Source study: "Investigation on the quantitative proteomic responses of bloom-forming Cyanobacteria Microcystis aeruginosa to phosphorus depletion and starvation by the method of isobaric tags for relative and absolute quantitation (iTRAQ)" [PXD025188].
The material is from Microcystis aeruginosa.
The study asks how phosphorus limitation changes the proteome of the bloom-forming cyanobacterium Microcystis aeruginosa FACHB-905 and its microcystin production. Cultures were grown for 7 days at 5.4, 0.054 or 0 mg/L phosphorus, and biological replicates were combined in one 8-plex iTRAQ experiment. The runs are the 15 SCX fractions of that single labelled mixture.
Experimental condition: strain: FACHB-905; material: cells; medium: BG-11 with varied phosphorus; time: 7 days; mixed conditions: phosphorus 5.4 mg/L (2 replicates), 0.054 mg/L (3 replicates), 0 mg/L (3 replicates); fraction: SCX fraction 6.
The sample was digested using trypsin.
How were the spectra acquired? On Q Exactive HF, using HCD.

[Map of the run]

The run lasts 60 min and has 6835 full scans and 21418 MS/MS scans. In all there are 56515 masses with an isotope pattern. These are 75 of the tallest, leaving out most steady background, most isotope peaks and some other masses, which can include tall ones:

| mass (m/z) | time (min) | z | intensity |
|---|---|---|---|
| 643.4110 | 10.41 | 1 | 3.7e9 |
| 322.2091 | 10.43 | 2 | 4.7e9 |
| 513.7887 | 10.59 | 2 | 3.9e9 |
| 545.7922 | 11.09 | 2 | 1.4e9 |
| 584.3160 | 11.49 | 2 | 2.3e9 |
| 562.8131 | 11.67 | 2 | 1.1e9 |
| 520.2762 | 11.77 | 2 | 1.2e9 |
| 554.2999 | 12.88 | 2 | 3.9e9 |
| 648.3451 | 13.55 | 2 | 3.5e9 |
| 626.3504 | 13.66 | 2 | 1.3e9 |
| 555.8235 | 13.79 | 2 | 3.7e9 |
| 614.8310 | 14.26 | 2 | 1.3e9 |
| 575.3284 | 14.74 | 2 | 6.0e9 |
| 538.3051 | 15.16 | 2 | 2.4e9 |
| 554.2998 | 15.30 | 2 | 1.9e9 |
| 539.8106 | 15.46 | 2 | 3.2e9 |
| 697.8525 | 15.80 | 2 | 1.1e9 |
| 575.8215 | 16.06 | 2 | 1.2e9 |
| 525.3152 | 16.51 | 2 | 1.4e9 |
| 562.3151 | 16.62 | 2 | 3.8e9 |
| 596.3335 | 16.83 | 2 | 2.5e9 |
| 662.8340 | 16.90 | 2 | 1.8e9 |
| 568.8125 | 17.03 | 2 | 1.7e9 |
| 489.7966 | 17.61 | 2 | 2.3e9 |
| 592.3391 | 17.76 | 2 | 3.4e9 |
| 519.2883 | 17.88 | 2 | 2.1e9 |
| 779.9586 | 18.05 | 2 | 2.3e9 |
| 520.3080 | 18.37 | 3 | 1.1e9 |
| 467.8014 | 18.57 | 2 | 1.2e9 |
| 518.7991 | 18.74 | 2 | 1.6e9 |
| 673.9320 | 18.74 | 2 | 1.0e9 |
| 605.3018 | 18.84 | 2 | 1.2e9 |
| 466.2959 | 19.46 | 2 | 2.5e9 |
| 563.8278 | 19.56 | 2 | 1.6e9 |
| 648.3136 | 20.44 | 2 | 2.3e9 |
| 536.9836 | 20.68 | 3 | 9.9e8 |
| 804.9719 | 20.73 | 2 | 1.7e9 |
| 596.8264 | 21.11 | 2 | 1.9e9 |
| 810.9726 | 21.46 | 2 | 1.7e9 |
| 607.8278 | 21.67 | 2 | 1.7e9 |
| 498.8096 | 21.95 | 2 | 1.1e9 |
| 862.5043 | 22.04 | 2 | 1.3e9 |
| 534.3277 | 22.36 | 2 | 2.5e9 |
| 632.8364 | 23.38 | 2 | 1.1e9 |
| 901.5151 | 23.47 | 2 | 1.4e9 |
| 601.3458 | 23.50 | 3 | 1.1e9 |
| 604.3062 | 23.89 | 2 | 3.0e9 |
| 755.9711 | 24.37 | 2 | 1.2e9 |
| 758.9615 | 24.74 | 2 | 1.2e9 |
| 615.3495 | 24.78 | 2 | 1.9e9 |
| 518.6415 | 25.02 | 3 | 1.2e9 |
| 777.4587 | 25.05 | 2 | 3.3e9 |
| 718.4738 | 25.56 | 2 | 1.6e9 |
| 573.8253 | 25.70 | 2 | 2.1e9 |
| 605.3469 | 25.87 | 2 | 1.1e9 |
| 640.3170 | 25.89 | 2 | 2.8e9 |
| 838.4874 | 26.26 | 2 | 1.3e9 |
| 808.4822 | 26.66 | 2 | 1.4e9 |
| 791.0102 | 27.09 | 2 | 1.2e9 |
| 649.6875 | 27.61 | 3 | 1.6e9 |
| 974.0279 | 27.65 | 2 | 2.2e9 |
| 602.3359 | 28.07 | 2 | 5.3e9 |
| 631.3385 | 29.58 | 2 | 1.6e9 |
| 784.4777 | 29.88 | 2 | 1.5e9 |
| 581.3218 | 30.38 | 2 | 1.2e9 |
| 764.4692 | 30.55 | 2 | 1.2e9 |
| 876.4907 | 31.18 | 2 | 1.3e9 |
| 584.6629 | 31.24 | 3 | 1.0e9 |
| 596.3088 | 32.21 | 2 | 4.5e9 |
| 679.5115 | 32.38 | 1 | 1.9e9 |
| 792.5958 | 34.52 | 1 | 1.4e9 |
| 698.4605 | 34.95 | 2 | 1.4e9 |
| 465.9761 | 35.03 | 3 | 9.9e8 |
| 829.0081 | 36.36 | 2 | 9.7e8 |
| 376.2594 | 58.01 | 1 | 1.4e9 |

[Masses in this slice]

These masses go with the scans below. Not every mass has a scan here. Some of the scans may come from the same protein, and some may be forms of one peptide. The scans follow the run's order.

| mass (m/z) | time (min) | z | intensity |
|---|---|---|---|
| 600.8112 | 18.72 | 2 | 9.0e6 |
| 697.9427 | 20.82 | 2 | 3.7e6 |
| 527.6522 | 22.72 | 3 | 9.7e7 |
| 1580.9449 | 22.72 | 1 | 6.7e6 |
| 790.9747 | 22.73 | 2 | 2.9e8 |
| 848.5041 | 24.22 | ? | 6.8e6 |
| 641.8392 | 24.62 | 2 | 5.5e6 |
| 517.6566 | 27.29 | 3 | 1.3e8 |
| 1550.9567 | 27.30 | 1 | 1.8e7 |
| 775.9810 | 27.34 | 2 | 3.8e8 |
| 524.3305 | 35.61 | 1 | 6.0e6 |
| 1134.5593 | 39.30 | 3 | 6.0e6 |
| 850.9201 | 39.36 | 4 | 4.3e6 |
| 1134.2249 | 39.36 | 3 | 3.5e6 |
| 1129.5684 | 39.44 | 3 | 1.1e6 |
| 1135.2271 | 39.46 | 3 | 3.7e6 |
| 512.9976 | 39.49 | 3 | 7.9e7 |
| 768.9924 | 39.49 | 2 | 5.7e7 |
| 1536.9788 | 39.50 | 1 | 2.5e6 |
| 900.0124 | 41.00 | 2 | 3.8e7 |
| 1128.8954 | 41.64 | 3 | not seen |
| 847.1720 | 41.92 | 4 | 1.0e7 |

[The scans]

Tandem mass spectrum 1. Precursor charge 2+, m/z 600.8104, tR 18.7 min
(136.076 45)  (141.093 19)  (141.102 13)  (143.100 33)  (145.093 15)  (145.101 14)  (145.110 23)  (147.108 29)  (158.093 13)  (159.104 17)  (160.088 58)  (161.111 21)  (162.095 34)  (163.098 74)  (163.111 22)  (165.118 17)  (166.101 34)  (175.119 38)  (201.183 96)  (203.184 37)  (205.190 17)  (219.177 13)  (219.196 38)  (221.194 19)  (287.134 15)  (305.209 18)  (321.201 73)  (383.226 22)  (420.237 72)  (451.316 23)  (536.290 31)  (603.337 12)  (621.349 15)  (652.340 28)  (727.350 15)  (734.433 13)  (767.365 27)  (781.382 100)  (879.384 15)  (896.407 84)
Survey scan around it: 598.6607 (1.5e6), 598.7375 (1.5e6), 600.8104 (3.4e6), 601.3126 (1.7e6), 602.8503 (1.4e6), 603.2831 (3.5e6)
Peptide: [+304.2054]-DGSYLGRE
Match confidence: 90%
Peak assignments: 781.382 y7 | 420.237 b1 +[+304.2054]-D | 727.350 b4 +GSY | 287.134 y2-NH3 | 536.290 a3 | 136.076 Imm-Y

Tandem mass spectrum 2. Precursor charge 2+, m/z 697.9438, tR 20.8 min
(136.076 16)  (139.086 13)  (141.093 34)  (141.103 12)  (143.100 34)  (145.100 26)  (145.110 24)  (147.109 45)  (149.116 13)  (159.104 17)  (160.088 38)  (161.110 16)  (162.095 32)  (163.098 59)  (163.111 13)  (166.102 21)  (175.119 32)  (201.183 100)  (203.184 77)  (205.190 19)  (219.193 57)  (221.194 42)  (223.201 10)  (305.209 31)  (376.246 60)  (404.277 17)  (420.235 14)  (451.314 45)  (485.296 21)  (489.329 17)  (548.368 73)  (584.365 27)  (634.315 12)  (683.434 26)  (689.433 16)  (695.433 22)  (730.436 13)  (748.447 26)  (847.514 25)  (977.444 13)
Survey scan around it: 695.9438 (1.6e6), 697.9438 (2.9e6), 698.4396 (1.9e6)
Peptide: [+304.2054]-ALTSAVPK[+304.2054]
Match confidence: 80%
Not ruled out: something else (confidence 20%)
Peak assignments: 451.314 y1 +K[+304.2054] | 548.368 y2 +P | 376.246 b1 +[+304.2054]-A | 489.329 b2 +L | 748.447 b5 +TSA | 847.514 b6 +V | 730.436 b5-H2O | 689.433 precursor-NH3 2+ | 305.209 cleaved tag

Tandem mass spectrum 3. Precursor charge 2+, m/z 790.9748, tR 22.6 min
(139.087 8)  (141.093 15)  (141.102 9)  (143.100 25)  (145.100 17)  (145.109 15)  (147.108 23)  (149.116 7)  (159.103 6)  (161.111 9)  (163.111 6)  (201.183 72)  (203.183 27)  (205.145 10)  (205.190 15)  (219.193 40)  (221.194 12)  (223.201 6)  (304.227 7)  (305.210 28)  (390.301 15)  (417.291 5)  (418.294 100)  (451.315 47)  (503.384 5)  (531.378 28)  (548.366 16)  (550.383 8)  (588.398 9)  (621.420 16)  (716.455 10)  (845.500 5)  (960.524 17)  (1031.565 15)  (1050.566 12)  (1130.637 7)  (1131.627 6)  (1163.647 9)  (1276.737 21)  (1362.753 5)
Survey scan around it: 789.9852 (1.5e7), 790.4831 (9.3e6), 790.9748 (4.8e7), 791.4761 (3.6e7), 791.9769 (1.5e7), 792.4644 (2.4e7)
Peptide: [+304.2054]-LIGQEDAVK[+304.2054]
Match confidence: 99%
Peak assignments: 451.315 y1 +K[+304.2054] | 550.383 y2 +V | 621.420 y3 +A | 1050.566 y7 | 1163.647 y8 +I | 418.294 b1 +[+304.2054]-L | 531.378 b2 +I | 588.398 b3 +G | 716.455 b4 +Q | 845.500 b5 +E | 960.524 b6 +D | 1031.565 b7 +A | 1130.637 b8 +V | 390.301 a1 | 503.384 a2 | 305.210 cleaved tag

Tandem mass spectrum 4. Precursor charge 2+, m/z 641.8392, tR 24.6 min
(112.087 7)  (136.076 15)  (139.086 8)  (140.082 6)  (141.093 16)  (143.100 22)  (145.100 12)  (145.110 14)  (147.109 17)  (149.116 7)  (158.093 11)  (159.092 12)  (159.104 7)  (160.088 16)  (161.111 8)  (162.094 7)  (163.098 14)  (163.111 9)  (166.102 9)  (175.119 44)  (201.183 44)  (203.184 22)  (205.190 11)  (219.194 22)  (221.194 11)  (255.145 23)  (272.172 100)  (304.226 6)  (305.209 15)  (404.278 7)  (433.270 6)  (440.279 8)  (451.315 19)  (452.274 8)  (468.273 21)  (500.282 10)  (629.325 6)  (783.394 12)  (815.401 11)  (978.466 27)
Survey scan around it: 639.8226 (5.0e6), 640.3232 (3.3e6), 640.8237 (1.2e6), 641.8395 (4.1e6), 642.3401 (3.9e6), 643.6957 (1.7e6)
Peptide: [+304.2054]-YWEVEPR
Match confidence: 98%
Peak assignments: 175.119 y1 +R | 272.172 y2 +P | 500.282 y4 +VE | 629.325 y5 +E | 815.401 y6 +W | 468.273 b1 +[+304.2054]-Y | 783.394 b3 +WE | 158.093 y1-NH3 | 255.145 y2-NH3 | 440.279 a1 | 112.087 Imm-R-NH3 | 136.076 Imm-Y | 159.092 Imm-W

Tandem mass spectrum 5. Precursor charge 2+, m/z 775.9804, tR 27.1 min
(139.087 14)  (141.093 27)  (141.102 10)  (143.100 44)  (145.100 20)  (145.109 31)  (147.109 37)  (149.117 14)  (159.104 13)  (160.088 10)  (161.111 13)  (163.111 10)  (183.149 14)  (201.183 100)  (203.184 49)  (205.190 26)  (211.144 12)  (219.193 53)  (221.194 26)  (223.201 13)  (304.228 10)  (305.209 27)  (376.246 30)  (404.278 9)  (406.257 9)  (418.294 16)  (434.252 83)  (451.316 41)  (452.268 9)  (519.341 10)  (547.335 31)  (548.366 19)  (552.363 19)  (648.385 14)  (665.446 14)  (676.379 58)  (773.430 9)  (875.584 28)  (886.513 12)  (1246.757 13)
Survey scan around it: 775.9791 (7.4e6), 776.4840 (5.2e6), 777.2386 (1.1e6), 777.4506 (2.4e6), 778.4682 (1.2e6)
Peptide: [+304.2054]-ELEPILTK[+304.2054]
Match confidence: 99%
Peak assignments: 451.316 y1 +K[+304.2054] | 552.363 y2 +T | 665.446 y3 +L | 875.584 y5 +PI | 434.252 b1 +[+304.2054]-E | 547.335 b2 +L | 676.379 b3 +E | 773.430 b4 +P | 886.513 b5 +I | 406.257 a1 | 519.341 a2 | 648.385 a3 | 305.209 cleaved tag

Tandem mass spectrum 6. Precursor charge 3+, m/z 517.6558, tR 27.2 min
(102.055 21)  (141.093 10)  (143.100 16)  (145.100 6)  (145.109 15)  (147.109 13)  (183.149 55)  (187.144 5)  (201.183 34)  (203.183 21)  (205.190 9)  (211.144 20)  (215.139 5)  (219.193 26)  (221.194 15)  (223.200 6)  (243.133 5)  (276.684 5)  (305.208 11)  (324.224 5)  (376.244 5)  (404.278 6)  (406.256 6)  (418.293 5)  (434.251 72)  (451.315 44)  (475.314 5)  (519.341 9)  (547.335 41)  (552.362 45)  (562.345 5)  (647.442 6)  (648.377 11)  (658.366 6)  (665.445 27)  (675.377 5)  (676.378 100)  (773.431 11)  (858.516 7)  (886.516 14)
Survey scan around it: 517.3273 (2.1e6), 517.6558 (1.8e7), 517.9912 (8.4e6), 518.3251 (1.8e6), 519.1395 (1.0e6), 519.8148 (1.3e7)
Same neutral mass as scan 5, in a different charge state and at about the same time. The peaks in common include scan 5's b1, b2, b3, b4, b5, y1, y2 and y3.
Peptide: [+304.2054]-ELEPILTK[+304.2054]
Match confidence: 99%
Peak assignments: 451.315 y1 +K[+304.2054] | 552.362 y2 +T | 276.684 y2 2+ | 665.445 y3 +L | 434.251 b1 +[+304.2054]-E | 547.335 b2 +L | 676.378 b3 +E | 773.431 b4 +P | 886.516 b5 +I | 324.224 y3-H2O 2+ | 658.366 b3-H2O | 406.256 a1 | 519.341 a2 | 648.377 a3 | 858.516 a5 | 183.149 int(PI-CO) | 187.144 int(LT-CO) | 211.144 int(PI) | 215.139 int(LT) | 243.133 int(LE) | 102.055 Imm-E | 305.208 cleaved tag

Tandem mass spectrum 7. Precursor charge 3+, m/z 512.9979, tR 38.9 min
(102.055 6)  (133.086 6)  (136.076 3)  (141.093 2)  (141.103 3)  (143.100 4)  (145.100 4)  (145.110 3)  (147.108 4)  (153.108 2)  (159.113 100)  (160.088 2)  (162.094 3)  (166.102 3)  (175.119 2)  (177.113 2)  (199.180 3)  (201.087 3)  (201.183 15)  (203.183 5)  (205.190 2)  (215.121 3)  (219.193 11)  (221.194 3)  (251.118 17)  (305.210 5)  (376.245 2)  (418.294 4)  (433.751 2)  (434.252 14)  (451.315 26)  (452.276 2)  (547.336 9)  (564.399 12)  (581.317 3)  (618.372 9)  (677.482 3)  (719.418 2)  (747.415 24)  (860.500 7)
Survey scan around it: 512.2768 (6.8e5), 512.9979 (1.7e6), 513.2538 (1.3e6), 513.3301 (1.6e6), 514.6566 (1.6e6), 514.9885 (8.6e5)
Peptide: [+304.2054]-EIAEILLK[+304.2054]
Match confidence: 99%
Peak assignments: 451.315 y1 +K[+304.2054] | 564.399 y2 +L | 677.482 y3 +L | 434.252 b1 +[+304.2054]-E | 547.336 b2 +I | 618.372 b3 +A | 747.415 b4 +E | 860.500 b5 +I | 719.418 a4 | 102.055 Imm-E | 305.210 cleaved tag

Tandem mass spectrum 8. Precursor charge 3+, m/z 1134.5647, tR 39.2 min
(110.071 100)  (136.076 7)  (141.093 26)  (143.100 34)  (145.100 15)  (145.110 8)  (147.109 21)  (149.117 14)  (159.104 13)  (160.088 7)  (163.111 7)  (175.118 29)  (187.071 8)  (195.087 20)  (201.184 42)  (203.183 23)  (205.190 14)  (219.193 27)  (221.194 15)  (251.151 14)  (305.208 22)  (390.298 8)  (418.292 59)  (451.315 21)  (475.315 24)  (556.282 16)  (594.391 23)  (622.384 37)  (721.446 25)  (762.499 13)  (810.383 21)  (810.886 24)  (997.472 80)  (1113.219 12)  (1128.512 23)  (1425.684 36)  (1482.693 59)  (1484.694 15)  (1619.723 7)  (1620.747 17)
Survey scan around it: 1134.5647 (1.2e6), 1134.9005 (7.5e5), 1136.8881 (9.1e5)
Peptide: [+304.2054]-LGFVGM[+15.9949]GVSGGEEGALHGPSLMPGGTEFAYR at M+1
Match confidence: 90%
Peak assignments: 175.118 y1 +R | 556.282 y4 +FAY | 997.472 y9 | 1128.512 y10 +M | 1425.684 y13 +PSL | 1482.693 y14 +G | 810.383 y15 2+ +H | 418.292 b1 +[+304.2054]-L | 475.315 b2 +G | 622.384 b3 +F | 721.446 b4 +V | 390.298 a1 | 594.391 a3 | 187.071 int(GE) | 195.087 int(HG) | 251.151 int(LH) | 110.071 Imm-H | 136.076 Imm-Y | 810.886 y15 2+ isotope

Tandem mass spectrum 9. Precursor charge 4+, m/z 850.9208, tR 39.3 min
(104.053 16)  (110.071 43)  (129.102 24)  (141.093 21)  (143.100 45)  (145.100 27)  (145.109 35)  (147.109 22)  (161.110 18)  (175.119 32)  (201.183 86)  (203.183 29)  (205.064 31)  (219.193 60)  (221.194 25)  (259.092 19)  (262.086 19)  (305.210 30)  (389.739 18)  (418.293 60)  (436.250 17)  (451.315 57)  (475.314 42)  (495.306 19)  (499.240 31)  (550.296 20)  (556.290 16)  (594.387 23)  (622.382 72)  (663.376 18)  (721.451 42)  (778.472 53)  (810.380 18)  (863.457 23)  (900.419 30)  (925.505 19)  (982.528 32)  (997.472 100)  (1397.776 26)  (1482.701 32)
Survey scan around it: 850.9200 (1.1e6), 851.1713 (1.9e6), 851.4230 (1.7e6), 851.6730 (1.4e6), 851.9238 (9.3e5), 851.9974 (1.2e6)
Peptide: [+304.2054]-LGFVGM[+15.9949]GVSGGEEGALHGPSLMPGGTEFAYR
Match confidence: 90%
Peak assignments: 175.119 y1 +R | 556.290 y4 +FAY | 900.419 y8 | 997.472 y9 +P | 499.240 y9 2+ | 1482.701 y14 | 810.380 y15 2+ +H | 418.293 b1 +[+304.2054]-L | 475.314 b2 +G | 622.382 b3 +F | 721.451 b4 +V | 778.472 b5 +G | 925.505 b6 +M[+15.9949] | 982.528 b7 +G | 594.387 a3 | 205.064 int(GM[+15.9949]) | 259.092 int(EE) | 262.086 int(GM[+15.9949]G) | 104.053 Imm-M | 110.071 Imm-H | 305.210 cleaved tag

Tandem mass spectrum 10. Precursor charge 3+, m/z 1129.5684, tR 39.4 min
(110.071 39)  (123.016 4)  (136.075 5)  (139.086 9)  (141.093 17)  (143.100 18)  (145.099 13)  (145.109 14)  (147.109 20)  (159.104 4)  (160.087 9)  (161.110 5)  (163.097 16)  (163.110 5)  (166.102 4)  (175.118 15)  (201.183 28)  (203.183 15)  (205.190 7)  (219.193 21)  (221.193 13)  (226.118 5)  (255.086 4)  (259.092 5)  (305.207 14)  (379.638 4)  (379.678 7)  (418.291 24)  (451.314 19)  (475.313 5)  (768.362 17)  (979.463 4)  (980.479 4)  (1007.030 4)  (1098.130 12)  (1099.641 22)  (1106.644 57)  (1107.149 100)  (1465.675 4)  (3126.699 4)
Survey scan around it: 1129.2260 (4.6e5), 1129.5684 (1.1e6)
Peptide: [+304.2054]-LGFVGMGVSGGEEGALHGPSLMPGGTEFAYR at M+2
Match confidence: 60%
Not ruled out: something else (confidence 40%)
Peak assignments: 175.118 y1 +R | 418.291 b1 +[+304.2054]-L | 475.313 b2 +G | 980.479 b18 2+ | 768.362 y6-H2O | 979.463 y9-H2O | 1465.675 y14-NH3 | 110.071 Imm-H | 136.075 Imm-Y

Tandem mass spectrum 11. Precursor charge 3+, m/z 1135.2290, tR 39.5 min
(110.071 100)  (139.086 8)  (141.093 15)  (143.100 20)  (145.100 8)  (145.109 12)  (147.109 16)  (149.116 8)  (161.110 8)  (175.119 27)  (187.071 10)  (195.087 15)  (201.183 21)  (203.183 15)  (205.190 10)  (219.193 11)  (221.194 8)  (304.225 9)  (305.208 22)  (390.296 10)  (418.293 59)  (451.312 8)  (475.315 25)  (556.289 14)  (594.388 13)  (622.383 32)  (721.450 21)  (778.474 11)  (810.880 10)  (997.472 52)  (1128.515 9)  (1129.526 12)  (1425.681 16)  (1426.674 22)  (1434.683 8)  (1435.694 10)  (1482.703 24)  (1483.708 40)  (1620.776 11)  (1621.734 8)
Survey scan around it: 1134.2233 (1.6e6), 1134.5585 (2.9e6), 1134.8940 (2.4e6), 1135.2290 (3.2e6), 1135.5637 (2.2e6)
Peptide: [+304.2054]-LGFVGM[+15.9949]GVSGGEEGALHGPSLMPGGTEFAYR at M+3
Match confidence: 90%
Peak assignments: 175.119 y1 +R | 556.289 y4 +FAY | 997.472 y9 | 1128.515 y10 +M | 1425.681 y13 +PSL | 1482.703 y14 +G | 418.293 b1 +[+304.2054]-L | 475.315 b2 +G | 622.383 b3 +F | 721.450 b4 +V | 778.474 b5 +G | 390.296 a1 | 594.388 a3 | 187.071 int(GE) | 195.087 int(HG) | 110.071 Imm-H | 1129.526 y10 isotope | 1426.674 y13 isotope | 1483.708 y14 isotope

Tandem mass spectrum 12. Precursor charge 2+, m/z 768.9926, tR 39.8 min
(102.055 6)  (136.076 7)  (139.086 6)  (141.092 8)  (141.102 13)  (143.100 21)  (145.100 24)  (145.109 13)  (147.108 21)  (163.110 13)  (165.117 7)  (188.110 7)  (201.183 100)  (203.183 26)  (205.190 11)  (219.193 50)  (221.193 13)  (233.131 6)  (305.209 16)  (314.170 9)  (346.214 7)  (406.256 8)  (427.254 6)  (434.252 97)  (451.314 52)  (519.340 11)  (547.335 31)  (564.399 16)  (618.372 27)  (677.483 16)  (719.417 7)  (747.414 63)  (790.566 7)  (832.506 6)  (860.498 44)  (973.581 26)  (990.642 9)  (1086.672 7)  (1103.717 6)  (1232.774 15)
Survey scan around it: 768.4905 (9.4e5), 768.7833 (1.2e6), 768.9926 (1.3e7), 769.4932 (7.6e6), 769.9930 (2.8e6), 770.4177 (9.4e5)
Same neutral mass as scan 7, in a different charge state. Recurring here: that scan's b1, b2, b3, b4, b5, y1, y2 and y3.
Peptide: [+304.2054]-EIAEILLK[+304.2054]
Match confidence: 99%
Peak assignments: 451.314 y1 +K[+304.2054] | 564.399 y2 +L | 677.483 y3 +L | 790.566 y4 +I | 990.642 y6 +AE | 1103.717 y7 +I | 434.252 b1 +[+304.2054]-E | 547.335 b2 +I | 618.372 b3 +A | 747.414 b4 +E | 860.498 b5 +I | 973.581 b6 +L | 1086.672 b7 +L | 406.256 a1 | 519.340 a2 | 719.417 a4 | 832.506 a5 | 314.170 int(IAE) | 427.254 int(IAEI) | 102.055 Imm-E | 305.209 cleaved tag

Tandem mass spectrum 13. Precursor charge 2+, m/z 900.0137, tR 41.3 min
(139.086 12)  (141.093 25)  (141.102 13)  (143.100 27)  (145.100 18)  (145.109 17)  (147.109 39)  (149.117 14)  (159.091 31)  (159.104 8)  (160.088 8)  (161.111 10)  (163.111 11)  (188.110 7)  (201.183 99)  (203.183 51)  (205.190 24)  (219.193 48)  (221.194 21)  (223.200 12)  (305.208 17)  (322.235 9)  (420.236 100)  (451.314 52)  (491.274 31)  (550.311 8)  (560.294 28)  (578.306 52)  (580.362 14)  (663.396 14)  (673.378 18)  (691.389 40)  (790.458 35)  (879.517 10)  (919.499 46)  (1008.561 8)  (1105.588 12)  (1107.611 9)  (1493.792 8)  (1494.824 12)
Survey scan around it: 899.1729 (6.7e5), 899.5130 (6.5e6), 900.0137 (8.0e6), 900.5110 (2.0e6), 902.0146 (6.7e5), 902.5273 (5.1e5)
Peptide: [+304.2054]-DASIVEWLEK[+304.2054] at M+1
Match confidence: 99%
Peak assignments: 451.314 y1 +K[+304.2054] | 580.362 y2 +E | 879.517 y4 +WL | 1008.561 y5 +E | 420.236 b1 +[+304.2054]-D | 491.274 b2 +A | 578.306 b3 +S | 691.389 b4 +I | 790.458 b5 +V | 919.499 b6 +E | 560.294 b3-H2O | 673.378 b4-H2O | 550.311 a3 | 663.396 a4 | 159.091 Imm-W

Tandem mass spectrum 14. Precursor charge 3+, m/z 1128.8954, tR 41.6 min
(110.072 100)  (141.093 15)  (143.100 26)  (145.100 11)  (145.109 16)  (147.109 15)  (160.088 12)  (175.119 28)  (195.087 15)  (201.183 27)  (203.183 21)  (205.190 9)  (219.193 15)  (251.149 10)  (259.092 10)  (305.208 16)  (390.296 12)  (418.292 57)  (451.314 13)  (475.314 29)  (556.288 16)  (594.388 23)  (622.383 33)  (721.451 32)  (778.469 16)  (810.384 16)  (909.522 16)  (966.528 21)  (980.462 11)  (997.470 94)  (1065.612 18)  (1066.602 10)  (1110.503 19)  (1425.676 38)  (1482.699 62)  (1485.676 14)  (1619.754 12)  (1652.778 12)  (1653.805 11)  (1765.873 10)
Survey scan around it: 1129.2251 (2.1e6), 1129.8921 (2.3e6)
Relative to scan 9, the neutral mass is about 15.99 Da lighter. Recurring here: that scan's b3, b4, b5, y1, y4, y9, y14 and y15 2+. Shifted by that mass: that scan's b6 to 909.522, b7 to 966.528.
Peptide: [+304.2054]-LGFVGMGVSGGEEGALHGPSLMPGGTEFAYR
Match confidence: 90%
Peak assignments: 175.119 y1 +R | 556.288 y4 +FAY | 997.470 y9 | 1425.676 y13 | 1482.699 y14 +G | 1619.754 y15 +H | 810.384 y15 2+ | 418.292 b1 +[+304.2054]-L | 475.314 b2 +G | 622.383 b3 +F | 721.451 b4 +V | 778.469 b5 +G | 909.522 b6 +M | 966.528 b7 +G | 1065.612 b8 +V | 1765.873 b16 | 1110.503 y10-H2O | 390.296 a1 | 594.388 a3 | 195.087 int(HG) | 251.149 int(LH) | 259.092 int(EE) | 110.072 Imm-H | 305.208 cleaved tag

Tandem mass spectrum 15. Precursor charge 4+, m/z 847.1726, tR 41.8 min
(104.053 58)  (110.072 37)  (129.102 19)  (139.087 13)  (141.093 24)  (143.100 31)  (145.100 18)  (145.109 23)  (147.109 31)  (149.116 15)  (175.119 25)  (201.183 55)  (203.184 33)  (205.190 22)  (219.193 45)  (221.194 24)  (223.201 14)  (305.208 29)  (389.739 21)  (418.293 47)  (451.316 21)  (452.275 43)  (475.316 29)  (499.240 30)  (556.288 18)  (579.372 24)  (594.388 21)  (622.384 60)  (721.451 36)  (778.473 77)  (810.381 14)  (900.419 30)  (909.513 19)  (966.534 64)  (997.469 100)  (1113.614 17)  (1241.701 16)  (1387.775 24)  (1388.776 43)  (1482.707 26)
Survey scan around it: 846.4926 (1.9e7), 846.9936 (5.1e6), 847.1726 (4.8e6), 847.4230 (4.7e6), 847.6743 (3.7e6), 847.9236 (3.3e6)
Peptide: [+304.2054]-LGFVGMGVSGGEEGALHGPSLMPGGTEFAYR at M+1
Match confidence: 90%
Peak assignments: 175.119 y1 +R | 556.288 y4 +FAY | 900.419 y8 | 997.469 y9 +P | 499.240 y9 2+ | 1482.707 y14 | 810.381 y15 2+ +H | 418.293 b1 +[+304.2054]-L | 475.316 b2 +G | 622.384 b3 +F | 721.451 b4 +V | 778.473 b5 +G | 909.513 b6 +M | 966.534 b7 +G | 594.388 a3 | 104.053 Imm-M | 110.072 Imm-H

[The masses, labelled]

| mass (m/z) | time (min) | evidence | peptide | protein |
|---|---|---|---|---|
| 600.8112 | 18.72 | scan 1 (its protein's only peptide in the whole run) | [+304.2054]-DGSYLGRE | efp (rests on one peptide) |
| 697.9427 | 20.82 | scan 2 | [+304.2054]-ALTSAVPK[+304.2054] (uncertain) | glutamate decarboxylase (B0JS50), if the peptide is right |
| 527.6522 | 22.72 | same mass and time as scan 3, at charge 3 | [+304.2054]-LIGQEDAVK[+304.2054] | ATP-dependent Clp protease ATPase subunit (B0JJ69) |
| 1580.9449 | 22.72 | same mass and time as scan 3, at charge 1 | [+304.2054]-LIGQEDAVK[+304.2054] | ATP-dependent Clp protease ATPase subunit (B0JJ69) |
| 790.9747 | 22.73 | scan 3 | [+304.2054]-LIGQEDAVK[+304.2054] | ATP-dependent Clp protease ATPase subunit (B0JJ69) |
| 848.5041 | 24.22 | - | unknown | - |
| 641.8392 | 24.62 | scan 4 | [+304.2054]-YWEVEPR | glutamate decarboxylase (B0JS50) |
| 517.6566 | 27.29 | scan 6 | [+304.2054]-ELEPILTK[+304.2054] | 6-phosphogluconate dehydrogenase, decarboxylating (B0JV10) |
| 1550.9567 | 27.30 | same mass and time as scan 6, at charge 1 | [+304.2054]-ELEPILTK[+304.2054] | 6-phosphogluconate dehydrogenase, decarboxylating (B0JV10) |
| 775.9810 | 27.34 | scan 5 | [+304.2054]-ELEPILTK[+304.2054] | 6-phosphogluconate dehydrogenase, decarboxylating (B0JV10) |
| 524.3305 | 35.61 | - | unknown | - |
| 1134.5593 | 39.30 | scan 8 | [+304.2054]-LGFVGM[+15.9949]GVSGGEEGALHGPSLMPGGTEFAYR at M+1 | 6-phosphogluconate dehydrogenase, decarboxylating (B0JV10) |
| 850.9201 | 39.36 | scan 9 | [+304.2054]-LGFVGM[+15.9949]GVSGGEEGALHGPSLMPGGTEFAYR | 6-phosphogluconate dehydrogenase, decarboxylating (B0JV10) |
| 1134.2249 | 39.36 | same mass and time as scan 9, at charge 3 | [+304.2054]-LGFVGM[+15.9949]GVSGGEEGALHGPSLMPGGTEFAYR | 6-phosphogluconate dehydrogenase, decarboxylating (B0JV10) |
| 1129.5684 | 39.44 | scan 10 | [+304.2054]-LGFVGMGVSGGEEGALHGPSLMPGGTEFAYR at M+2 (uncertain) | 6-phosphogluconate dehydrogenase, decarboxylating (B0JV10), if the peptide is right |
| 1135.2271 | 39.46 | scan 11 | [+304.2054]-LGFVGM[+15.9949]GVSGGEEGALHGPSLMPGGTEFAYR at M+3 | 6-phosphogluconate dehydrogenase, decarboxylating (B0JV10) |
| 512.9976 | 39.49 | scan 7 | [+304.2054]-EIAEILLK[+304.2054] | ATP-dependent Clp protease ATPase subunit (B0JJ69) |
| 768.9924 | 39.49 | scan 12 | [+304.2054]-EIAEILLK[+304.2054] | ATP-dependent Clp protease ATPase subunit (B0JJ69) |
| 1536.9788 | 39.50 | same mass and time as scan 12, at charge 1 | [+304.2054]-EIAEILLK[+304.2054] | ATP-dependent Clp protease ATPase subunit (B0JJ69) |
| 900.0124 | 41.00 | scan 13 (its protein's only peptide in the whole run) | [+304.2054]-DASIVEWLEK[+304.2054] at M+1 | DUF3134 domain-containing protein (B0JFF6) (rests on one peptide) |
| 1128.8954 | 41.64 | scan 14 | [+304.2054]-LGFVGMGVSGGEEGALHGPSLMPGGTEFAYR | 6-phosphogluconate dehydrogenase, decarboxylating (B0JV10) |
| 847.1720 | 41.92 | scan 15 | [+304.2054]-LGFVGMGVSGGEEGALHGPSLMPGGTEFAYR at M+1 | 6-phosphogluconate dehydrogenase, decarboxylating (B0JV10) |

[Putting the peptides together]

- Scans 3, 7 and 12: 2 peptides of ATP-dependent Clp protease ATPase subunit (MAE_59550, B0JJ69). These scans cover residues 510-518 and 724-731 of its 821 residues.
- Scans 5, 6, 8, 9, 11, 14 and 15: 2 peptides of 6-phosphogluconate dehydrogenase, decarboxylating (MAE_15220, B0JV10). These scans cover residues 122-160 of its 475 residues. Scan 10 may belong here too.